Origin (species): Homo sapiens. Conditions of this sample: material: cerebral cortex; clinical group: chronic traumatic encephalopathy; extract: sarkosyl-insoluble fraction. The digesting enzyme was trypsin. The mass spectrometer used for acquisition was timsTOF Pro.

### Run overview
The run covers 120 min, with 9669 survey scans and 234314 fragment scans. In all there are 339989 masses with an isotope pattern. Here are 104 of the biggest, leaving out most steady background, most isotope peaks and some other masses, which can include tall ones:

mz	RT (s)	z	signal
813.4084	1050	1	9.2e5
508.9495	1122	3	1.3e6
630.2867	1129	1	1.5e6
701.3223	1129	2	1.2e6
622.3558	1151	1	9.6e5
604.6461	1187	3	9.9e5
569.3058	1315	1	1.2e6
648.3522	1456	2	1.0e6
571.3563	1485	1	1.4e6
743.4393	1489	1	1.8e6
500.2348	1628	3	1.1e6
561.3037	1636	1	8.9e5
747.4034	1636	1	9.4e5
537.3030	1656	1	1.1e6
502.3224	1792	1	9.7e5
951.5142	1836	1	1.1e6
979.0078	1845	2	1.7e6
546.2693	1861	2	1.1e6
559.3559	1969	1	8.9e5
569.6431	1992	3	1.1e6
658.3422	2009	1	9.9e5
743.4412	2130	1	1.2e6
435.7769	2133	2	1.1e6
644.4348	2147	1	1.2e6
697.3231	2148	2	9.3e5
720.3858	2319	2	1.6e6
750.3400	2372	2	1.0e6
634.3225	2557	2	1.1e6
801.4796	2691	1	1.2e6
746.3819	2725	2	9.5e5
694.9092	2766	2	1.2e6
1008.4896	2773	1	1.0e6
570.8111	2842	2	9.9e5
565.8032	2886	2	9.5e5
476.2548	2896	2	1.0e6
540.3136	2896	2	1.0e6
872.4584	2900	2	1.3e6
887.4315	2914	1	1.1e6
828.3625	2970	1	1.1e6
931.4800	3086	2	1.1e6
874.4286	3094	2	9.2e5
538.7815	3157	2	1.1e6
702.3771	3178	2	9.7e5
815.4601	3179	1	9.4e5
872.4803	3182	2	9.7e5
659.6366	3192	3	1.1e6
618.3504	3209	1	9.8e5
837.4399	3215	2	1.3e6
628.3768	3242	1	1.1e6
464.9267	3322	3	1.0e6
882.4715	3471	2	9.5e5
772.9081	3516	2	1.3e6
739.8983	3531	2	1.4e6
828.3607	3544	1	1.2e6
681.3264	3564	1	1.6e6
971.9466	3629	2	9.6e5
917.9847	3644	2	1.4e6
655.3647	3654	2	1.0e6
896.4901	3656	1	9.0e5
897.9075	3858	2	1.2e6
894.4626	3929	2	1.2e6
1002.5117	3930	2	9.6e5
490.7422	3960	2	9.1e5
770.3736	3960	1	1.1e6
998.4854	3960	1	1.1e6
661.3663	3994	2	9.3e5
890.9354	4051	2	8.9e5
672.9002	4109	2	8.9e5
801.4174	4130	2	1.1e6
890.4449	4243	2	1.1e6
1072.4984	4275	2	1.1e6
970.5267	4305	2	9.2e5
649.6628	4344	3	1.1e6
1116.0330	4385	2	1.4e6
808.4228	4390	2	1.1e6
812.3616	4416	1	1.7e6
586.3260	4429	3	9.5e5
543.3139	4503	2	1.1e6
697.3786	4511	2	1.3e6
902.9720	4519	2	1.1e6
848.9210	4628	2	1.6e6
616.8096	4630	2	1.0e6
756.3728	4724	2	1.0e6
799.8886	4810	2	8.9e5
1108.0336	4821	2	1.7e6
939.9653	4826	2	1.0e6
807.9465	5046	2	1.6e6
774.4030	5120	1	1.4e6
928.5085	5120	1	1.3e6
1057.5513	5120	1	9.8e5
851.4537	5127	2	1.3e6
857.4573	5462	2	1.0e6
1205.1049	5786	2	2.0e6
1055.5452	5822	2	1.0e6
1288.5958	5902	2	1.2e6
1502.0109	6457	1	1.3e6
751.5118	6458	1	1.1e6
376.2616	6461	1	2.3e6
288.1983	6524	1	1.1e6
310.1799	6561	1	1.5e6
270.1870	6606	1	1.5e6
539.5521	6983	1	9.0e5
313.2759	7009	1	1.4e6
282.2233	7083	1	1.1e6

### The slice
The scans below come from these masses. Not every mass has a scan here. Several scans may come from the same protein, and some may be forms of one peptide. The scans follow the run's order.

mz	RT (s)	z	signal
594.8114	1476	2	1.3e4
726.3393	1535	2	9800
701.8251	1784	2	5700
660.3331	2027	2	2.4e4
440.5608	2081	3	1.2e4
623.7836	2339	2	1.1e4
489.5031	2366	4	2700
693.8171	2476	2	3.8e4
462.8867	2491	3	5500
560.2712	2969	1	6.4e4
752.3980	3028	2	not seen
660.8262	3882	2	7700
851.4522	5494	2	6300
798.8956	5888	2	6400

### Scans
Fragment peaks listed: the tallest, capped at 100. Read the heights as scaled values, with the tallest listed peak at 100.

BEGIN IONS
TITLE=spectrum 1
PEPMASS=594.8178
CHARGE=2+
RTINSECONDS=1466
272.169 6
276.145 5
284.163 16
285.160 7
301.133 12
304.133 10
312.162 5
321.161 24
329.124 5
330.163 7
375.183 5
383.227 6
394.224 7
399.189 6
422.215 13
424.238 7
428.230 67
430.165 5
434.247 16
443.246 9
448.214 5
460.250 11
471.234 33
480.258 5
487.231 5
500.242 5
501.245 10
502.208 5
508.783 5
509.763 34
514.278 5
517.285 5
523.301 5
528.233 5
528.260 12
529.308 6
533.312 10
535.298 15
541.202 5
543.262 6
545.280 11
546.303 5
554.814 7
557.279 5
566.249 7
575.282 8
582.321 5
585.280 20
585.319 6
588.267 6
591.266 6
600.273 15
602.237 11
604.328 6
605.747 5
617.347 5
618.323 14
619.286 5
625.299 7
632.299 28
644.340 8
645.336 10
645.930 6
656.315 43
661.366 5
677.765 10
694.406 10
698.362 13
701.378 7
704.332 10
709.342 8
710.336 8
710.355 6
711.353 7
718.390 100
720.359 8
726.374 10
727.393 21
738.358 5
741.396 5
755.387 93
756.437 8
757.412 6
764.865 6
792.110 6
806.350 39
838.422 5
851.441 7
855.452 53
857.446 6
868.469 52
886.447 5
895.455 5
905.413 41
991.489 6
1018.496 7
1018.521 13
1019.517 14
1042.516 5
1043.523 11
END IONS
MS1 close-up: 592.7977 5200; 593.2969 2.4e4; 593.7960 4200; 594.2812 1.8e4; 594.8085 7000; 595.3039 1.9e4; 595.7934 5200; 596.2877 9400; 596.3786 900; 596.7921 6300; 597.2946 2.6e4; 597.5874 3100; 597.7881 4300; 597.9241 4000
Interpreted peaks: y2 +C(+71.04)K (321.161) | y3 +L (434.247) | y4 +V (533.312) | y5 +Q (661.366) | y6 +G (718.390) | y7 +H (855.452) | y7++ (428.230) | y8 +Y (1018.521) | y8++ (509.763) | b4 (471.234) | b5 +G (528.260) | b6 +Q (656.315) | b7 +V (755.387) | b8 +L (868.469) | b9 +C(+71.04) (1042.516) | y2-NH3 (304.133) | y5-NH3 (644.340) | y6-NH3 (701.378) | y7-NH3 (838.422) | y8-NH3++ (501.245) | b7-NH3 (738.358) | b8-NH3 (851.441) | a7 (727.393) | int(YH) (301.133) | int(HGQV) (422.215) | y8 isotope (1019.517)
Proposed sequence: GLYHGQVLC(+71.04)K
Certainty: confident
From: Trifunctional enzyme subunit alpha, mitochondrial (HADHA, P40939)

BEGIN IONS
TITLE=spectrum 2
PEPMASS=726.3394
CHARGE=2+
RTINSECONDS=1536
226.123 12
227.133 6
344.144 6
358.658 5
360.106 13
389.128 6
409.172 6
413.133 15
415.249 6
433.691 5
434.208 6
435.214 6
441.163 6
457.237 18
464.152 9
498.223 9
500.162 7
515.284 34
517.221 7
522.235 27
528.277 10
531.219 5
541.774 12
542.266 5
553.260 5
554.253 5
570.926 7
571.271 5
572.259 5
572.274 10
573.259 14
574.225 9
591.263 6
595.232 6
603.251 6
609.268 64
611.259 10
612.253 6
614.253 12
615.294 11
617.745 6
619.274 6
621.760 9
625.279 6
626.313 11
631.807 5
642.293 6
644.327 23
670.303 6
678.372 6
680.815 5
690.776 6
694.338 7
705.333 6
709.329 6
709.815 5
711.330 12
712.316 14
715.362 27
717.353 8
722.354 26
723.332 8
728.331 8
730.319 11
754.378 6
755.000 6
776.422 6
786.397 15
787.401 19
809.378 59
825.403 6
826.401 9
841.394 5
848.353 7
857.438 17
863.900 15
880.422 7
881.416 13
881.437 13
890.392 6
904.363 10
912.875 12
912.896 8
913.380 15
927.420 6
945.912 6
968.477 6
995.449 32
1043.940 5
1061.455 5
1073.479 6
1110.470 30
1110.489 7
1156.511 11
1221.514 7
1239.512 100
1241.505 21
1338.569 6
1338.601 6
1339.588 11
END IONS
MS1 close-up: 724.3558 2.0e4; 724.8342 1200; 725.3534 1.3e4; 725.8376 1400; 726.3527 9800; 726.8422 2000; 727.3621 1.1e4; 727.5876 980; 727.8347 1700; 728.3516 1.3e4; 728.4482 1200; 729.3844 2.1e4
Interpreted peaks: y4 (522.235) | y5 +S (609.268) | y6 +I (722.354) | y7 +S (809.378) | y8 +A (880.422) | y9 +D (995.449) | y9++ (498.223) | y10 +D (1110.470) | y11 +E (1239.512) | y12 +V (1338.569) | b4 (457.237) | b5 +D (572.259) | b7 +AS (730.319) | y5-H2O (591.263) | y6-NH3 (705.333) | y11-H2O (1221.514) | y11-H2O++ (611.259) | b5-H2O (554.253) | b6-H2O (625.279) | b7-H2O (712.316) | b8-H2O (825.403) | int(VED) (344.144) | int(EDD) (360.106) | int(DDAS) (389.128)
Proposed sequence: IVEDDASISSC(+71.04)NK
Certainty: confident
From: Wings apart-like protein homolog (WAPL, Q7Z5K2)

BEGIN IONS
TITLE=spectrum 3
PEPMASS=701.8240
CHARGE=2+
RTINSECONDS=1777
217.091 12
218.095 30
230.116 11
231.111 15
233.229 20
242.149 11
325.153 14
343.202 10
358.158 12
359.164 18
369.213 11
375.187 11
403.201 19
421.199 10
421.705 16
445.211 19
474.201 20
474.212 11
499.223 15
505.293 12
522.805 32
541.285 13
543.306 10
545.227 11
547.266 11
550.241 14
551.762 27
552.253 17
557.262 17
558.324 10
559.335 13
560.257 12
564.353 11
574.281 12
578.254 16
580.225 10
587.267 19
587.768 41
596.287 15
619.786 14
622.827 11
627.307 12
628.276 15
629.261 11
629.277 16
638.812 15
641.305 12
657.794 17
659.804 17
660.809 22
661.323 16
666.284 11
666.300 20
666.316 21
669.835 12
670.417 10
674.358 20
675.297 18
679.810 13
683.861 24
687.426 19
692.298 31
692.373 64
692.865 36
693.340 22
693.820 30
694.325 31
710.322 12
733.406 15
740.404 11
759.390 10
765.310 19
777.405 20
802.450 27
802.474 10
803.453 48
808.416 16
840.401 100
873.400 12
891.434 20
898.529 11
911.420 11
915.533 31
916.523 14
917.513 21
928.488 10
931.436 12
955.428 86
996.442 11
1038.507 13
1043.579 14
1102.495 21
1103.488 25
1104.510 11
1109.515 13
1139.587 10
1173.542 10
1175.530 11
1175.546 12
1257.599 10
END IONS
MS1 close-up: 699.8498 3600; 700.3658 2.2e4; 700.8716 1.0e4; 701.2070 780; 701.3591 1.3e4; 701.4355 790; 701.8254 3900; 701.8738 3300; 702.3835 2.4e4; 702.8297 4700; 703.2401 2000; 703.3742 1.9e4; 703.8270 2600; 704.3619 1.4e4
Interpreted peaks: y5 (693.340) | y6 +F (840.401) | y7 +D (955.428) | y8 +F (1102.495) | y8++ (551.762) | y9 +A (1173.542) | y9++ (587.267) | y11++ +GT (666.300) | b3 +AGT (230.116) | b7 (710.322) | y4-NH3 (547.266) | y7-CH4SO (891.434) | y8-CH4SO (1038.507) | y10-NH3++ (629.277) | y11-NH3++ (657.794) | b6-H2O (545.227) | b7-H2O (692.298)
Proposed sequence: AGTAFDFENM(+15.99)KR
Certainty: confident
From: Rab GDP dissociation inhibitor alpha (GDI1, P31150)

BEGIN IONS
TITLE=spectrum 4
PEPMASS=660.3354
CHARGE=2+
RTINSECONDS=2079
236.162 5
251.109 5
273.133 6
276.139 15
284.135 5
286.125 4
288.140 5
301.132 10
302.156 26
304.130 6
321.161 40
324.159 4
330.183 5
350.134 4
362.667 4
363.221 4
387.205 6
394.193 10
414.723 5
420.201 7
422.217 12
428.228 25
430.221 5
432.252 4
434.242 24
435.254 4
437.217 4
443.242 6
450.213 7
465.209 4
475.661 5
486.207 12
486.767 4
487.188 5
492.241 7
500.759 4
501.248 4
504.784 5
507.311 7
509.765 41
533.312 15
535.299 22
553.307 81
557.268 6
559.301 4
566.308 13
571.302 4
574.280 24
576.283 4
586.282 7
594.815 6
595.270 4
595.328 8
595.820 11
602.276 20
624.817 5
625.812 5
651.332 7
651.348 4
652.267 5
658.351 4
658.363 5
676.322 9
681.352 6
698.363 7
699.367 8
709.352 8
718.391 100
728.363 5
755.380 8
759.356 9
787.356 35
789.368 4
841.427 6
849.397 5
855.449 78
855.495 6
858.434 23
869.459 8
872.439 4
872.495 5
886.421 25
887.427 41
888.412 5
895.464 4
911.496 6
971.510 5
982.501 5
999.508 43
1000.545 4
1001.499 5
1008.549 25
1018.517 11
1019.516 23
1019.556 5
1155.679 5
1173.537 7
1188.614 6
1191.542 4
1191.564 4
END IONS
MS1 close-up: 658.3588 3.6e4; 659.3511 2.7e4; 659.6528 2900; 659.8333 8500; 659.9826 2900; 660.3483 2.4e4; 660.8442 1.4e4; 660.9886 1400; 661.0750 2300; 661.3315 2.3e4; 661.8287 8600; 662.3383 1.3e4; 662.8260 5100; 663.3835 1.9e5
Against scan 1, this peptide measures about 131.04 Da heavier. Shared peaks include that scan's y2, y3, y4, y6, y7, y7++, y8 and y8++. Moved by the same mass: scan 1's b4 to 602.276 (b5 here), b6 to 787.356 (b7 here), b7 to 886.421 (b8 here), b8 to 999.508 (b9 here), b9 to 1173.537 (b10 here).
Interpreted peaks: y2 +C(+71.04)K (321.161) | y3 +L (434.242) | y4 +V (533.312) | y6 +GQ (718.391) | y7 +H (855.449) | y7++ (428.228) | y8 +Y (1018.517) | y8++ (509.765) | y9++ +L (566.308) | y10 +G (1188.614) | y10++ (594.815) | b3 +MGL (302.156) | b4 +Y (465.209) | b5 +H (602.276) | b7 +GQ (787.356) | b8 +V (886.421) | b9 +L (999.508) | b10 +C(+71.04) (1173.537) | y2-NH3 (304.130) | y8-NH3 (1001.499) | y8-NH3++ (501.248) | b9-NH3 (982.501) | a5 (574.280) | a7 (759.356) | a8 (858.434) | a9 (971.510) | precursor-H2O++ (651.332) | int(YH-CO) (273.133) | int(LC(+71.04)) (288.140) | int(YH) (301.132) | int(VLC(+71.04)) (387.205) | int(HGQV) (422.217) | int(YHGQ) (486.207)
Proposed sequence: MGLYHGQVLC(+71.04)K
Certainty: confident
From: Trifunctional enzyme subunit alpha, mitochondrial (HADHA, P40939)

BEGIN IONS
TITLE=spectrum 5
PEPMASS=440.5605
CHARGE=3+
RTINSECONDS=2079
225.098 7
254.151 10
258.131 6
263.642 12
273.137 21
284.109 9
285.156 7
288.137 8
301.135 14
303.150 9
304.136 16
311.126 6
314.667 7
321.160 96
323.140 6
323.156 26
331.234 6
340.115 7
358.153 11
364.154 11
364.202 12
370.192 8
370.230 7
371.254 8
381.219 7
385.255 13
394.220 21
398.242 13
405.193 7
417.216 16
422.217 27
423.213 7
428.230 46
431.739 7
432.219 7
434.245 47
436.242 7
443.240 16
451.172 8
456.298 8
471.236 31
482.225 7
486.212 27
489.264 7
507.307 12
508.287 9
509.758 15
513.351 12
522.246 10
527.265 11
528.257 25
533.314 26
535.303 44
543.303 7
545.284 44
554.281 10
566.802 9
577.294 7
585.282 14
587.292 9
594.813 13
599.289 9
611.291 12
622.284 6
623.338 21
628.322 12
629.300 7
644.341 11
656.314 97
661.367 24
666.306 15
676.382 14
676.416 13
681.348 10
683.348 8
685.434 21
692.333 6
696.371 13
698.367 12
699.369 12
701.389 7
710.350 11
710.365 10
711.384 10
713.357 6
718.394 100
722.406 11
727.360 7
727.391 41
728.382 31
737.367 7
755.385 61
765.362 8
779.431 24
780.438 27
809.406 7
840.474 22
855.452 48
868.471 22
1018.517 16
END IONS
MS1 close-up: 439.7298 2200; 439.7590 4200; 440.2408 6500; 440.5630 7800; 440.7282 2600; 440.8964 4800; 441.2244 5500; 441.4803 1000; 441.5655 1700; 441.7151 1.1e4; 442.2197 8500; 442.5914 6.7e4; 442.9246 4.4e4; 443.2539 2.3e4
The same neutral mass as scan 4, in a different charge state and at about the same time. Recurring here: scan 4's y3, y4, y6, y7, y7++, y8, y8++ and y10++.
Interpreted peaks: y2 +C(+71.04)K (321.160) | y3 +L (434.245) | y4 +V (533.314) | y5 +Q (661.367) | y6 +G (718.394) | y7 +H (855.452) | y7++ (428.230) | y8 +Y (1018.517) | y8++ (509.758) | y10++ +GL (594.813) | y2-H2O (303.150) | y2-NH3 (304.136) | y3-NH3 (417.216) | y5-NH3 (644.341) | int(GQV) (285.156) | int(YHG) (358.153) | int(GQVL) (398.242) | int(HGQV) (422.217) | int(GLYH) (471.236) | int(YHGQ) (486.212)
Proposed sequence: MGLYHGQVLC(+71.04)K
Certainty: confident
From: Trifunctional enzyme subunit alpha, mitochondrial (HADHA, P40939)

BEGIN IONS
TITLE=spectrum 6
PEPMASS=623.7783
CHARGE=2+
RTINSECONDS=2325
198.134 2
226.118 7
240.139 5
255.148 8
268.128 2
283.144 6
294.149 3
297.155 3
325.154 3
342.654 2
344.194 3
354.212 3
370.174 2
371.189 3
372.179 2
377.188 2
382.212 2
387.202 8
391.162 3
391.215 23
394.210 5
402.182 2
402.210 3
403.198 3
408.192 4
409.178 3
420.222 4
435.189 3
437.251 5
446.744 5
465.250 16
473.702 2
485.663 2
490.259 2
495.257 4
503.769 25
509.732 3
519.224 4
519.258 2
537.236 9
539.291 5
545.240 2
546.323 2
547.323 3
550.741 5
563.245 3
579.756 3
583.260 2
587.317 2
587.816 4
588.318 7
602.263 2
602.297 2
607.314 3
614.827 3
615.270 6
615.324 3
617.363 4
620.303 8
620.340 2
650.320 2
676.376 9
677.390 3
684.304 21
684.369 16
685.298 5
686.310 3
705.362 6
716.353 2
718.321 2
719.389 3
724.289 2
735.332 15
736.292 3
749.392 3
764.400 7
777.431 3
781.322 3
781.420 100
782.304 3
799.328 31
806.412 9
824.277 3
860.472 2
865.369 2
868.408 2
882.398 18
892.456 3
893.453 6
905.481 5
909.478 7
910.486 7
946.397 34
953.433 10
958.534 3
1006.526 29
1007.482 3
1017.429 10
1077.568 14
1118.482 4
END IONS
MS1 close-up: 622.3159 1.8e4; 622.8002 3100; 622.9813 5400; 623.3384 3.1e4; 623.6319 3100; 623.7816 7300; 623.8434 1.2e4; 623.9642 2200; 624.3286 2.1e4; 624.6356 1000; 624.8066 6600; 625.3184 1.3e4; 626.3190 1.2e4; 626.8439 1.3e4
Compared with scan 3, this peptide measures about 156.09 Da lighter. Shifted by that mass: that scan's y5 to 537.236 (y4 here), y6 to 684.304 (y5 here), y7 to 799.328 (y6 here), y8 to 946.397 (y7 here), y9 to 1017.429 (y8 here).
Interpreted peaks: y2 +M(+15.99)K (294.149) | y3 +N (408.192) | y4 +E (537.236) | y5 +F (684.304) | y5++ (342.654) | y6 +D (799.328) | y7 +F (946.397) | y7++ (473.702) | y8 +A (1017.429) | y9 +T (1118.482) | b6 (563.245) | y3-CH4SO (344.194) | y3-NH3 (391.162) | y4-H2O (519.224) | y5-CH4SO (620.303) | y6-CH4SO (735.332) | y6-H2O (781.322) | y6-NH3 (782.304) | y7-CH4SO (882.398) | y8-CH4SO (953.433) | y9-H2O++ (550.741) | b4-H2O (283.144) | b6-H2O (545.240) | int(TAFD) (435.189)
Proposed sequence: AGTAFDFENM(+15.99)K
Certainty: confident
From: Rab GDP dissociation inhibitor alpha (GDI1, P31150)

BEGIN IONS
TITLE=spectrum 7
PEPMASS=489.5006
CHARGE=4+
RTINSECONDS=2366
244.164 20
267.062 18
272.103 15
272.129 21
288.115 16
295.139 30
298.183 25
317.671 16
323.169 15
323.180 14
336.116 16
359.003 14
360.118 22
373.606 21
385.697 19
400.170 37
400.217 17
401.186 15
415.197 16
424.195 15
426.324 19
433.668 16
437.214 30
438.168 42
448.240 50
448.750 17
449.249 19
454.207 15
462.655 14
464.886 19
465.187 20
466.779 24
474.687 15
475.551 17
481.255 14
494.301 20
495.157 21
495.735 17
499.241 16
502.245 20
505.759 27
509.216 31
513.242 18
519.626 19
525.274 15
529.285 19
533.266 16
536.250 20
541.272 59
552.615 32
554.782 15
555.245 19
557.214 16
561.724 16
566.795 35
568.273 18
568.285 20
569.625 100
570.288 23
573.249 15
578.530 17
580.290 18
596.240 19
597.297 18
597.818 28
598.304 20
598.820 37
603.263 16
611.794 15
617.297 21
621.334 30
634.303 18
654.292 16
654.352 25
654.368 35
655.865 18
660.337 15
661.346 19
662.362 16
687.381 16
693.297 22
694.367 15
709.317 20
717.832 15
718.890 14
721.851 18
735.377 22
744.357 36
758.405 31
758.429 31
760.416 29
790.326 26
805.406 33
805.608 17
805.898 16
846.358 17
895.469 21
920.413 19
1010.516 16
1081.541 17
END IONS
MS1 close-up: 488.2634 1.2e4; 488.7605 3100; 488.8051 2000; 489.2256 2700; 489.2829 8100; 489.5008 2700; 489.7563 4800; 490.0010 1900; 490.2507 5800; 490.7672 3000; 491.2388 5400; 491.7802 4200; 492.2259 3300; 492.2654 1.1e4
Interpreted peaks: y6 (687.381) | y7 +A (758.405) | y8 +H (895.469) | y8++ (448.240) | y9 +D (1010.516) | y9++ (505.759) | y10 +A (1081.541) | y10++ (541.272) | y11++ +L (597.818) | y12++ +L (654.352) | y14++ +C(+71.04)Q (805.406) | y15+++ +P (569.625)
Proposed sequence: FTPC(+71.04)QLLADHANSPNKK
Certainty: confident
From: Trifunctional enzyme subunit alpha, mitochondrial (HADHA, P40939)

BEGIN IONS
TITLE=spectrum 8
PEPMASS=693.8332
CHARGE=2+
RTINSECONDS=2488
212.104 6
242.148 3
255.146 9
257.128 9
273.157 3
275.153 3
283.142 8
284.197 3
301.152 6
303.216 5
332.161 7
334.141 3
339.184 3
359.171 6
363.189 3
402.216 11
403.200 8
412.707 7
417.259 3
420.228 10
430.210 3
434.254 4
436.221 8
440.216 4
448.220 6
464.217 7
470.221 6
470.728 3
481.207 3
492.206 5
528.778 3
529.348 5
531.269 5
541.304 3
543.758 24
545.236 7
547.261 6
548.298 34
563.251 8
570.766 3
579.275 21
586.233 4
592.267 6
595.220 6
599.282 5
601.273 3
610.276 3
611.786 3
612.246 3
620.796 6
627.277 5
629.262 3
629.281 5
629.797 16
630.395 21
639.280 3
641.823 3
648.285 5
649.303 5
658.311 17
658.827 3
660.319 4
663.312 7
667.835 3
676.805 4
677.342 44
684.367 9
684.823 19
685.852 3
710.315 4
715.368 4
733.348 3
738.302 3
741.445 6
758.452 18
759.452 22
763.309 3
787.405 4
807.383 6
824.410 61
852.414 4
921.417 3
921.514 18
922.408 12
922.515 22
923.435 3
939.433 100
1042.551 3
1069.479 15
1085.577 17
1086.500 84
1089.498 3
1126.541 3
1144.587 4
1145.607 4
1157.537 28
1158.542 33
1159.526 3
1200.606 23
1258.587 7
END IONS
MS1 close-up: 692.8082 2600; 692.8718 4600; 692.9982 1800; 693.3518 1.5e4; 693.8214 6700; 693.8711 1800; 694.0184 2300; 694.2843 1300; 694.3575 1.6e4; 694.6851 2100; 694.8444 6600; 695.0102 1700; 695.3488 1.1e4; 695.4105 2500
Relative to scan 3, the neutral mass is about 15.98 Da lighter. The peaks in common include scan 3's b7. Shifted by that mass, divided by the ion's charge: that scan's y5 to 677.342, y6 to 824.410, y7 to 939.433, y8 to 1086.500, y8++ to 543.758.
Interpreted peaks: y2 +KR (303.216) | y3 +M (434.254) | y4 +N (548.298) | y5 +E (677.342) | y6 +F (824.410) | y6++ (412.707) | y7 +D (939.433) | y7++ (470.221) | y8 +F (1086.500) | y8++ (543.758) | y9 +A (1157.537) | y9++ (579.275) | y10 +T (1258.587) | y10++ (629.797) | y11++ +G (658.311) | b4 (301.152) | b5 +F (448.220) | b6 +D (563.251) | b7 +F (710.315) | y4-NH3 (531.269) | y5-NH3 (660.319) | y6-NH3 (807.383) | y7-H2O (921.417) | y7-NH3 (922.408) | y8-NH3 (1069.479) | y9-NH3++ (570.766) | y10-H2O++ (620.796) | y11-H2O++ (649.303) | b3-H2O (212.104) | b4-H2O (283.142) | b5-H2O (430.210) | b6-H2O (545.236) | a4 (273.157) | a5 (420.228) | precursor-H2O++ (684.823) | int(AFD) (334.141) | int(AFDF) (481.207) | y9 isotope (1158.542)
Proposed sequence: AGTAFDFENMKR
Certainty: confident
From: Rab GDP dissociation inhibitor alpha (GDI1, P31150)

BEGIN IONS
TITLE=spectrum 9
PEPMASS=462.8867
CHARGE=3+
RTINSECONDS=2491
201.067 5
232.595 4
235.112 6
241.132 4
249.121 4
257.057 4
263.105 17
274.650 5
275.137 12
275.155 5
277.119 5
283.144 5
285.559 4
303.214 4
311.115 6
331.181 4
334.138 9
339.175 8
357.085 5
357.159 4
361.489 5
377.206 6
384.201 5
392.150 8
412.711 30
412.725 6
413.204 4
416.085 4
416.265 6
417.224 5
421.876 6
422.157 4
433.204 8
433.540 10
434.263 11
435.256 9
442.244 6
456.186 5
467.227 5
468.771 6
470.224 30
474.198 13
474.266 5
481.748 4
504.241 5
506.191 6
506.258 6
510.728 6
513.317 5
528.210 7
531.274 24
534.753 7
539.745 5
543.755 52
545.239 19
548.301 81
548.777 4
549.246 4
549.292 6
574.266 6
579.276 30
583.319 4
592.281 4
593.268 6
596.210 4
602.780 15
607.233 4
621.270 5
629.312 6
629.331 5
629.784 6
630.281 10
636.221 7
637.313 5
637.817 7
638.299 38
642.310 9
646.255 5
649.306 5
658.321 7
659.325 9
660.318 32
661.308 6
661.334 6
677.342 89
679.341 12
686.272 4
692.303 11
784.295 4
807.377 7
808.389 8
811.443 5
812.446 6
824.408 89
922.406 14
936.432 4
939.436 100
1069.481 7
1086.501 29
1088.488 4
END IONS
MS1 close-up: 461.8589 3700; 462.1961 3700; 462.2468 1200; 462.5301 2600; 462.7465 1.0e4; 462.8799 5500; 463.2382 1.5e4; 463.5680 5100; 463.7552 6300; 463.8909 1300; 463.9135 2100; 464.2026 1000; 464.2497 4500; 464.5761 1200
Same neutral mass as scan 8, in a different charge state and at about the same time. Recurring here: scan 8's y6, y6++, y7, y7++, y8, y8++, y9++ and y11++.
Interpreted peaks: y2 +KR (303.214) | y3 +M (434.263) | y4 +N (548.301) | y4++ (274.650) | y5 +E (677.342) | y5++ (339.175) | y6 +F (824.408) | y6++ (412.711) | y7 +D (939.436) | y7++ (470.224) | y8 +F (1086.501) | y8++ (543.755) | y9++ +A (579.276) | y11++ +GT (658.321) | y3-NH3 (417.224) | y4-NH3 (531.274) | y5-H2O (659.325) | y5-NH3 (660.318) | y6-NH3 (807.377) | y7-NH3 (922.406) | y8-NH3 (1069.481) | y8-H2O++ (534.753) | y11-H2O++ (649.306) | b4-H2O (283.144) | b6-H2O (545.239) | b7-H2O (692.303) | int(FD) (263.105) | int(FE) (277.119) | int(AFD) (334.138) | int(DFEN) (506.191)
Proposed sequence: AGTAFDFENMKR
Certainty: confident
From: Rab GDP dissociation inhibitor alpha (GDI1, P31150)

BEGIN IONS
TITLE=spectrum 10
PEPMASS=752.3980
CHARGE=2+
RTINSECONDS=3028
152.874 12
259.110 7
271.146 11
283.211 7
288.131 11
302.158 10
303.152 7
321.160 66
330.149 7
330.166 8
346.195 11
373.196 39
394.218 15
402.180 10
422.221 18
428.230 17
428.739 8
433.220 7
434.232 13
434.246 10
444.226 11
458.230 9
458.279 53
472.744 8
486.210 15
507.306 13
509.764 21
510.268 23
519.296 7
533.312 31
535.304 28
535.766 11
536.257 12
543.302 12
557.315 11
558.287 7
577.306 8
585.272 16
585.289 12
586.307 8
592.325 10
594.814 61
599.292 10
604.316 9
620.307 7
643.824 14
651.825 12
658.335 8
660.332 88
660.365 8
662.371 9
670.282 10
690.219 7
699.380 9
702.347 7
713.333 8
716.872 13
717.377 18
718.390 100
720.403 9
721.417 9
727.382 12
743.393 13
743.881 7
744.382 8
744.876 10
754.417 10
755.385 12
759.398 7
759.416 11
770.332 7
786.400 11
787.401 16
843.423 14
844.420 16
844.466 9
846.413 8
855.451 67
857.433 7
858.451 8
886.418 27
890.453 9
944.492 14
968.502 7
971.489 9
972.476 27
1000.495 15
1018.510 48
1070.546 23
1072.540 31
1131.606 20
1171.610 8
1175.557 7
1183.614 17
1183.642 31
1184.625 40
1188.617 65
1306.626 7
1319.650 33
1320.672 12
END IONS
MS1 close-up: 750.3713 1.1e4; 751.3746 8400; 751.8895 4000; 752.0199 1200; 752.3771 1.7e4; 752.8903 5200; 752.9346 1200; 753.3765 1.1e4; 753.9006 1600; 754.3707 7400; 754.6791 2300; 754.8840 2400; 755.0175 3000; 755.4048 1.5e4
Relative to scan 5, the neutral mass is about 184.12 Da heavier. Shared peaks include scan 5's y3, y4, y6, y7, y7++, y8, y8++ and y10++.
Interpreted peaks: y2 +C(+71.04)K (321.160) | y3 +L (434.246) | y4 +V (533.312) | y6 +GQ (718.390) | y7 +H (855.451) | y7++ (428.230) | y8 +Y (1018.510) | y8++ (509.764) | y9 +L (1131.606) | y10 +G (1188.617) | y10++ (594.814) | y11 +M (1319.650) | y11++ (660.332) | y12++ +L (716.872) | b4 (373.196) | b7 +LYH (786.400) | b8 +G (843.423) | b8++ (422.221) | b9 +Q (971.489) | b10 +V (1070.546) | b10++ (535.766) | b11 +L (1183.642) | b11++ (592.325) | y2-H2O (303.152) | y10-NH3 (1171.610) | y10-NH3++ (586.307) | y11-NH3++ (651.825) | precursor-H2O++ (743.393) | precursor-NH3++ (743.881) | int(YHGQ) (486.210) | y8++ isotope (510.268) | y12++ isotope (717.377) | precursor-NH3++ isotope (744.382)
Proposed sequence: ALMGLYHGQVLC(+71.04)K
Certainty: confident
From: Trifunctional enzyme subunit alpha, mitochondrial (HADHA, P40939)

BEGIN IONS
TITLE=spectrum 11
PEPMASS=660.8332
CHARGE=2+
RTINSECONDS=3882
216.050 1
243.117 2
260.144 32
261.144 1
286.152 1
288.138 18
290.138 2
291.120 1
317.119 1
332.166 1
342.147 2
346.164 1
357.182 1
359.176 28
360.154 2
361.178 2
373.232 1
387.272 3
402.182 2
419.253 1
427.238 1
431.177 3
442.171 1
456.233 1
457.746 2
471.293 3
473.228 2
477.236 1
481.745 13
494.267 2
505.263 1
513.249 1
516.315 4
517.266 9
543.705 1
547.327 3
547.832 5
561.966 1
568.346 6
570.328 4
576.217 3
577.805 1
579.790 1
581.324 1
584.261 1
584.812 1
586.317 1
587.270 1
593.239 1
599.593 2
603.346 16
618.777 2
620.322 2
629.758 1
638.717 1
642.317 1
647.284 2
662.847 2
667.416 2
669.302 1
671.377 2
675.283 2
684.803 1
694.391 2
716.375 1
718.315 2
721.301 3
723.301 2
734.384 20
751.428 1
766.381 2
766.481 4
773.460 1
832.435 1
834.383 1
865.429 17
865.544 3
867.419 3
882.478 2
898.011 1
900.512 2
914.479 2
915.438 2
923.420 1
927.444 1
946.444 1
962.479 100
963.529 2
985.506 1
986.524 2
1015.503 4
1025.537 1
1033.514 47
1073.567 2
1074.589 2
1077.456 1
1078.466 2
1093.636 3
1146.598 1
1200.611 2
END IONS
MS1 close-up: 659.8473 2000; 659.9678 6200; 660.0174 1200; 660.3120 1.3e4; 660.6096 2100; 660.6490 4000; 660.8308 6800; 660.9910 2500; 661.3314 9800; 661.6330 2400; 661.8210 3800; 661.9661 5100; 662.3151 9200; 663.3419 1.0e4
Interpreted peaks: y3 +VIR (387.272) | y4 +E (516.315) | y5 +S (603.346) | y6 +M (734.384) | y7 +M (865.429) | y8 +P (962.479) | y8++ (481.745) | y9 +A (1033.514) | y9++ (517.266) | y10 +L (1146.598) | b2 +C(+71.04)L (288.138) | b3 +A (359.176) | b4 +P (456.233) | b5 +M (587.270) | b6 +M (718.315) | y5-NH3 (586.317) | y6-H2O (716.375) | y8-NH3++ (473.228) | y9-H2O (1015.503) | a2 (260.144) | int(APMM) (431.177) | int(PMMSE) (576.217) | int(PMMSEV) (675.283)
Proposed sequence: C(+71.04)LAPMMSEVIR
Certainty: confident
From: Trifunctional enzyme subunit alpha, mitochondrial (HADHA, P40939)

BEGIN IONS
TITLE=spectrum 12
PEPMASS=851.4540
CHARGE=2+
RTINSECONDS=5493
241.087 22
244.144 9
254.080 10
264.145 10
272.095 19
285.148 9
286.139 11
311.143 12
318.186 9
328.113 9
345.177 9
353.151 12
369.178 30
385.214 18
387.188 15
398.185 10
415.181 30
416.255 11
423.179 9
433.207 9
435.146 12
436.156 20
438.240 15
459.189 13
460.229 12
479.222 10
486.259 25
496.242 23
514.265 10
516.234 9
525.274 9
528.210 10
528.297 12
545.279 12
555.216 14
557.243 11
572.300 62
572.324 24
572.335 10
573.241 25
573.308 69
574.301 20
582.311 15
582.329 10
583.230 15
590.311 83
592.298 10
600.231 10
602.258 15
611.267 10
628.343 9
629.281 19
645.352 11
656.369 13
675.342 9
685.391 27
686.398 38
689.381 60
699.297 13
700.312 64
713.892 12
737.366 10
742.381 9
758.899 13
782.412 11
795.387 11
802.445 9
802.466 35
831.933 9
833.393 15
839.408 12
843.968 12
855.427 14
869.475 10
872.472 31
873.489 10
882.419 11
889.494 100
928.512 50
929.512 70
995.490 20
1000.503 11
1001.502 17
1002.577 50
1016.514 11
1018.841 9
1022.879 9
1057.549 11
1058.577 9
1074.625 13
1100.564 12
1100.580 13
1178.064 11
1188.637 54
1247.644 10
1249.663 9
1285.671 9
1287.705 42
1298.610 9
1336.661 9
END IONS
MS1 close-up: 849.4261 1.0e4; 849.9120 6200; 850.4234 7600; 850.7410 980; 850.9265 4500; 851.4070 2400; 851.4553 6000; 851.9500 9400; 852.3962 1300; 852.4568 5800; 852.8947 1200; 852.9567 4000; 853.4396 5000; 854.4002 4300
Interpreted peaks: y3 +QLR (416.255) | y4 +C(+71.04) (590.311) | y5 +V (689.381) | y6 +I (802.466) | y7 +S (889.494) | y8 +L (1002.577) | y10 +DA (1188.637) | y11 +V (1287.705) | b4 (415.181) | b6 +VD (629.281) | b7 +A (700.312) | y4-H2O (572.300) | y7-NH3 (872.472) | y9-H2O++ (528.297) | y12-NH3++ (685.391) | y13-NH3++ (713.892) | b5-H2O (496.242) | b6-H2O (611.267) | b8-H2O (795.387) | b9-H2O (882.419) | b10-H2O (995.490) | a4 (387.188) | int(EGV) (286.139)
Proposed sequence: EEGVVDALSIVC(+71.04)QLR
Certainty: confident
From: Receptor-type tyrosine-protein phosphatase R (PTPRR, Q15256)

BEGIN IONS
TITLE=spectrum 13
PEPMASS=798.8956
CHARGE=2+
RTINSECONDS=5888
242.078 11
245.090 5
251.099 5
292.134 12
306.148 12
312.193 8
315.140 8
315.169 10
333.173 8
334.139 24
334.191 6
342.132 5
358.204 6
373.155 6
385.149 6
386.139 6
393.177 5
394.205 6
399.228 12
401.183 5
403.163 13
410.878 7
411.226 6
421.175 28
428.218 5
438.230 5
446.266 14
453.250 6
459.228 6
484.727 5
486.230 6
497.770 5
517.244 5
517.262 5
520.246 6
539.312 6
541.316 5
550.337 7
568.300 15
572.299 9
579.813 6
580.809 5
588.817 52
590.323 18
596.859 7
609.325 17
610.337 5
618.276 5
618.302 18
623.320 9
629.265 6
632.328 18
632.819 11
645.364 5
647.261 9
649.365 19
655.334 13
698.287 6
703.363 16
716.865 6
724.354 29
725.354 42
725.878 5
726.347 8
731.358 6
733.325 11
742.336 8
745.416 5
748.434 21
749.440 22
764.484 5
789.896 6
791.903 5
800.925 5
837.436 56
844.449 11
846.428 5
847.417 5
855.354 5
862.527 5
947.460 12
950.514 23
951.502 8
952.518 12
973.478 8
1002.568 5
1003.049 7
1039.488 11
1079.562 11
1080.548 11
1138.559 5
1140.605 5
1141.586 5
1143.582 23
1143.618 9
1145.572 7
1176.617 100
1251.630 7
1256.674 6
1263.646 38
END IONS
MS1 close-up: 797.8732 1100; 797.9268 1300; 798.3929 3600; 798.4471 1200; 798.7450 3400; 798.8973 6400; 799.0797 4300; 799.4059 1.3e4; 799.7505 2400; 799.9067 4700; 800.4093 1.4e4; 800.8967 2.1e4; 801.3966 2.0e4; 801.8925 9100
Interpreted peaks: y3 +EGK (333.173) | y4 +L (446.266) | y5 +Y (609.325) | y6 +D (724.354) | y7 +I (837.436) | y8 +L (950.514) | y9 +E (1079.562) | y10 +P (1176.617) | y10++ (588.817) | y11 +S (1263.646) | y11++ (632.328) | b3 +(+42.01)-SGF (334.139) | b4 +S (421.175) | b6 +PE (647.261) | y3-H2O (315.169) | y10-H2O++ (579.813) | y11-H2O++ (623.320) | b4-H2O (403.163) | b6-H2O (629.265) | b7-H2O (742.336) | a3 (306.148) | a4 (393.177) | precursor-H2O++ (789.896) | int(PELID) (568.300) | int(PELIDY) (731.358)
Proposed sequence: (+42.01)-SGFSPELIDYLEGK
Certainty: confident
From: General transcription factor 3C polypeptide 3 (GTF3C3, Q9Y5Q9)

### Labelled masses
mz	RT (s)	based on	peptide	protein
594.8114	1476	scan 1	GLYHGQVLC(+71.04)K	HADHA
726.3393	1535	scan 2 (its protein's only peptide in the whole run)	IVEDDASISSC(+71.04)NK	WAPL (rests on one peptide)
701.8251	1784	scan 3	AGTAFDFENM(+15.99)KR	GDI1
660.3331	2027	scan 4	MGLYHGQVLC(+71.04)K	HADHA
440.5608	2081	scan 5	MGLYHGQVLC(+71.04)K	HADHA
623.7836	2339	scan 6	AGTAFDFENM(+15.99)K	GDI1
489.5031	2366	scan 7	FTPC(+71.04)QLLADHANSPNKK	HADHA
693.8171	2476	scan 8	AGTAFDFENMKR	GDI1
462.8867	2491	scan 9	AGTAFDFENMKR	GDI1
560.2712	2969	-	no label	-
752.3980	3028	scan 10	ALMGLYHGQVLC(+71.04)K	HADHA
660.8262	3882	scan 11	C(+71.04)LAPMMSEVIR	HADHA
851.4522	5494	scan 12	EEGVVDALSIVC(+71.04)QLR	PTPRR
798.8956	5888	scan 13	(+42.01)-SGFSPELIDYLEGK	GTF3C3

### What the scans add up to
- Scans 1, 4, 5, 7, 10 and 11: 5 peptides of Trifunctional enzyme subunit alpha, mitochondrial (HADHA, P40939). These scans cover residues 338-350, 550-560 and 744-760 of its 763 residues.
- Scans 3, 6, 8 and 9: 2 peptides of Rab GDP dissociation inhibitor alpha (GDI1, P31150). These scans cover residues 425-436 of its 447 residues.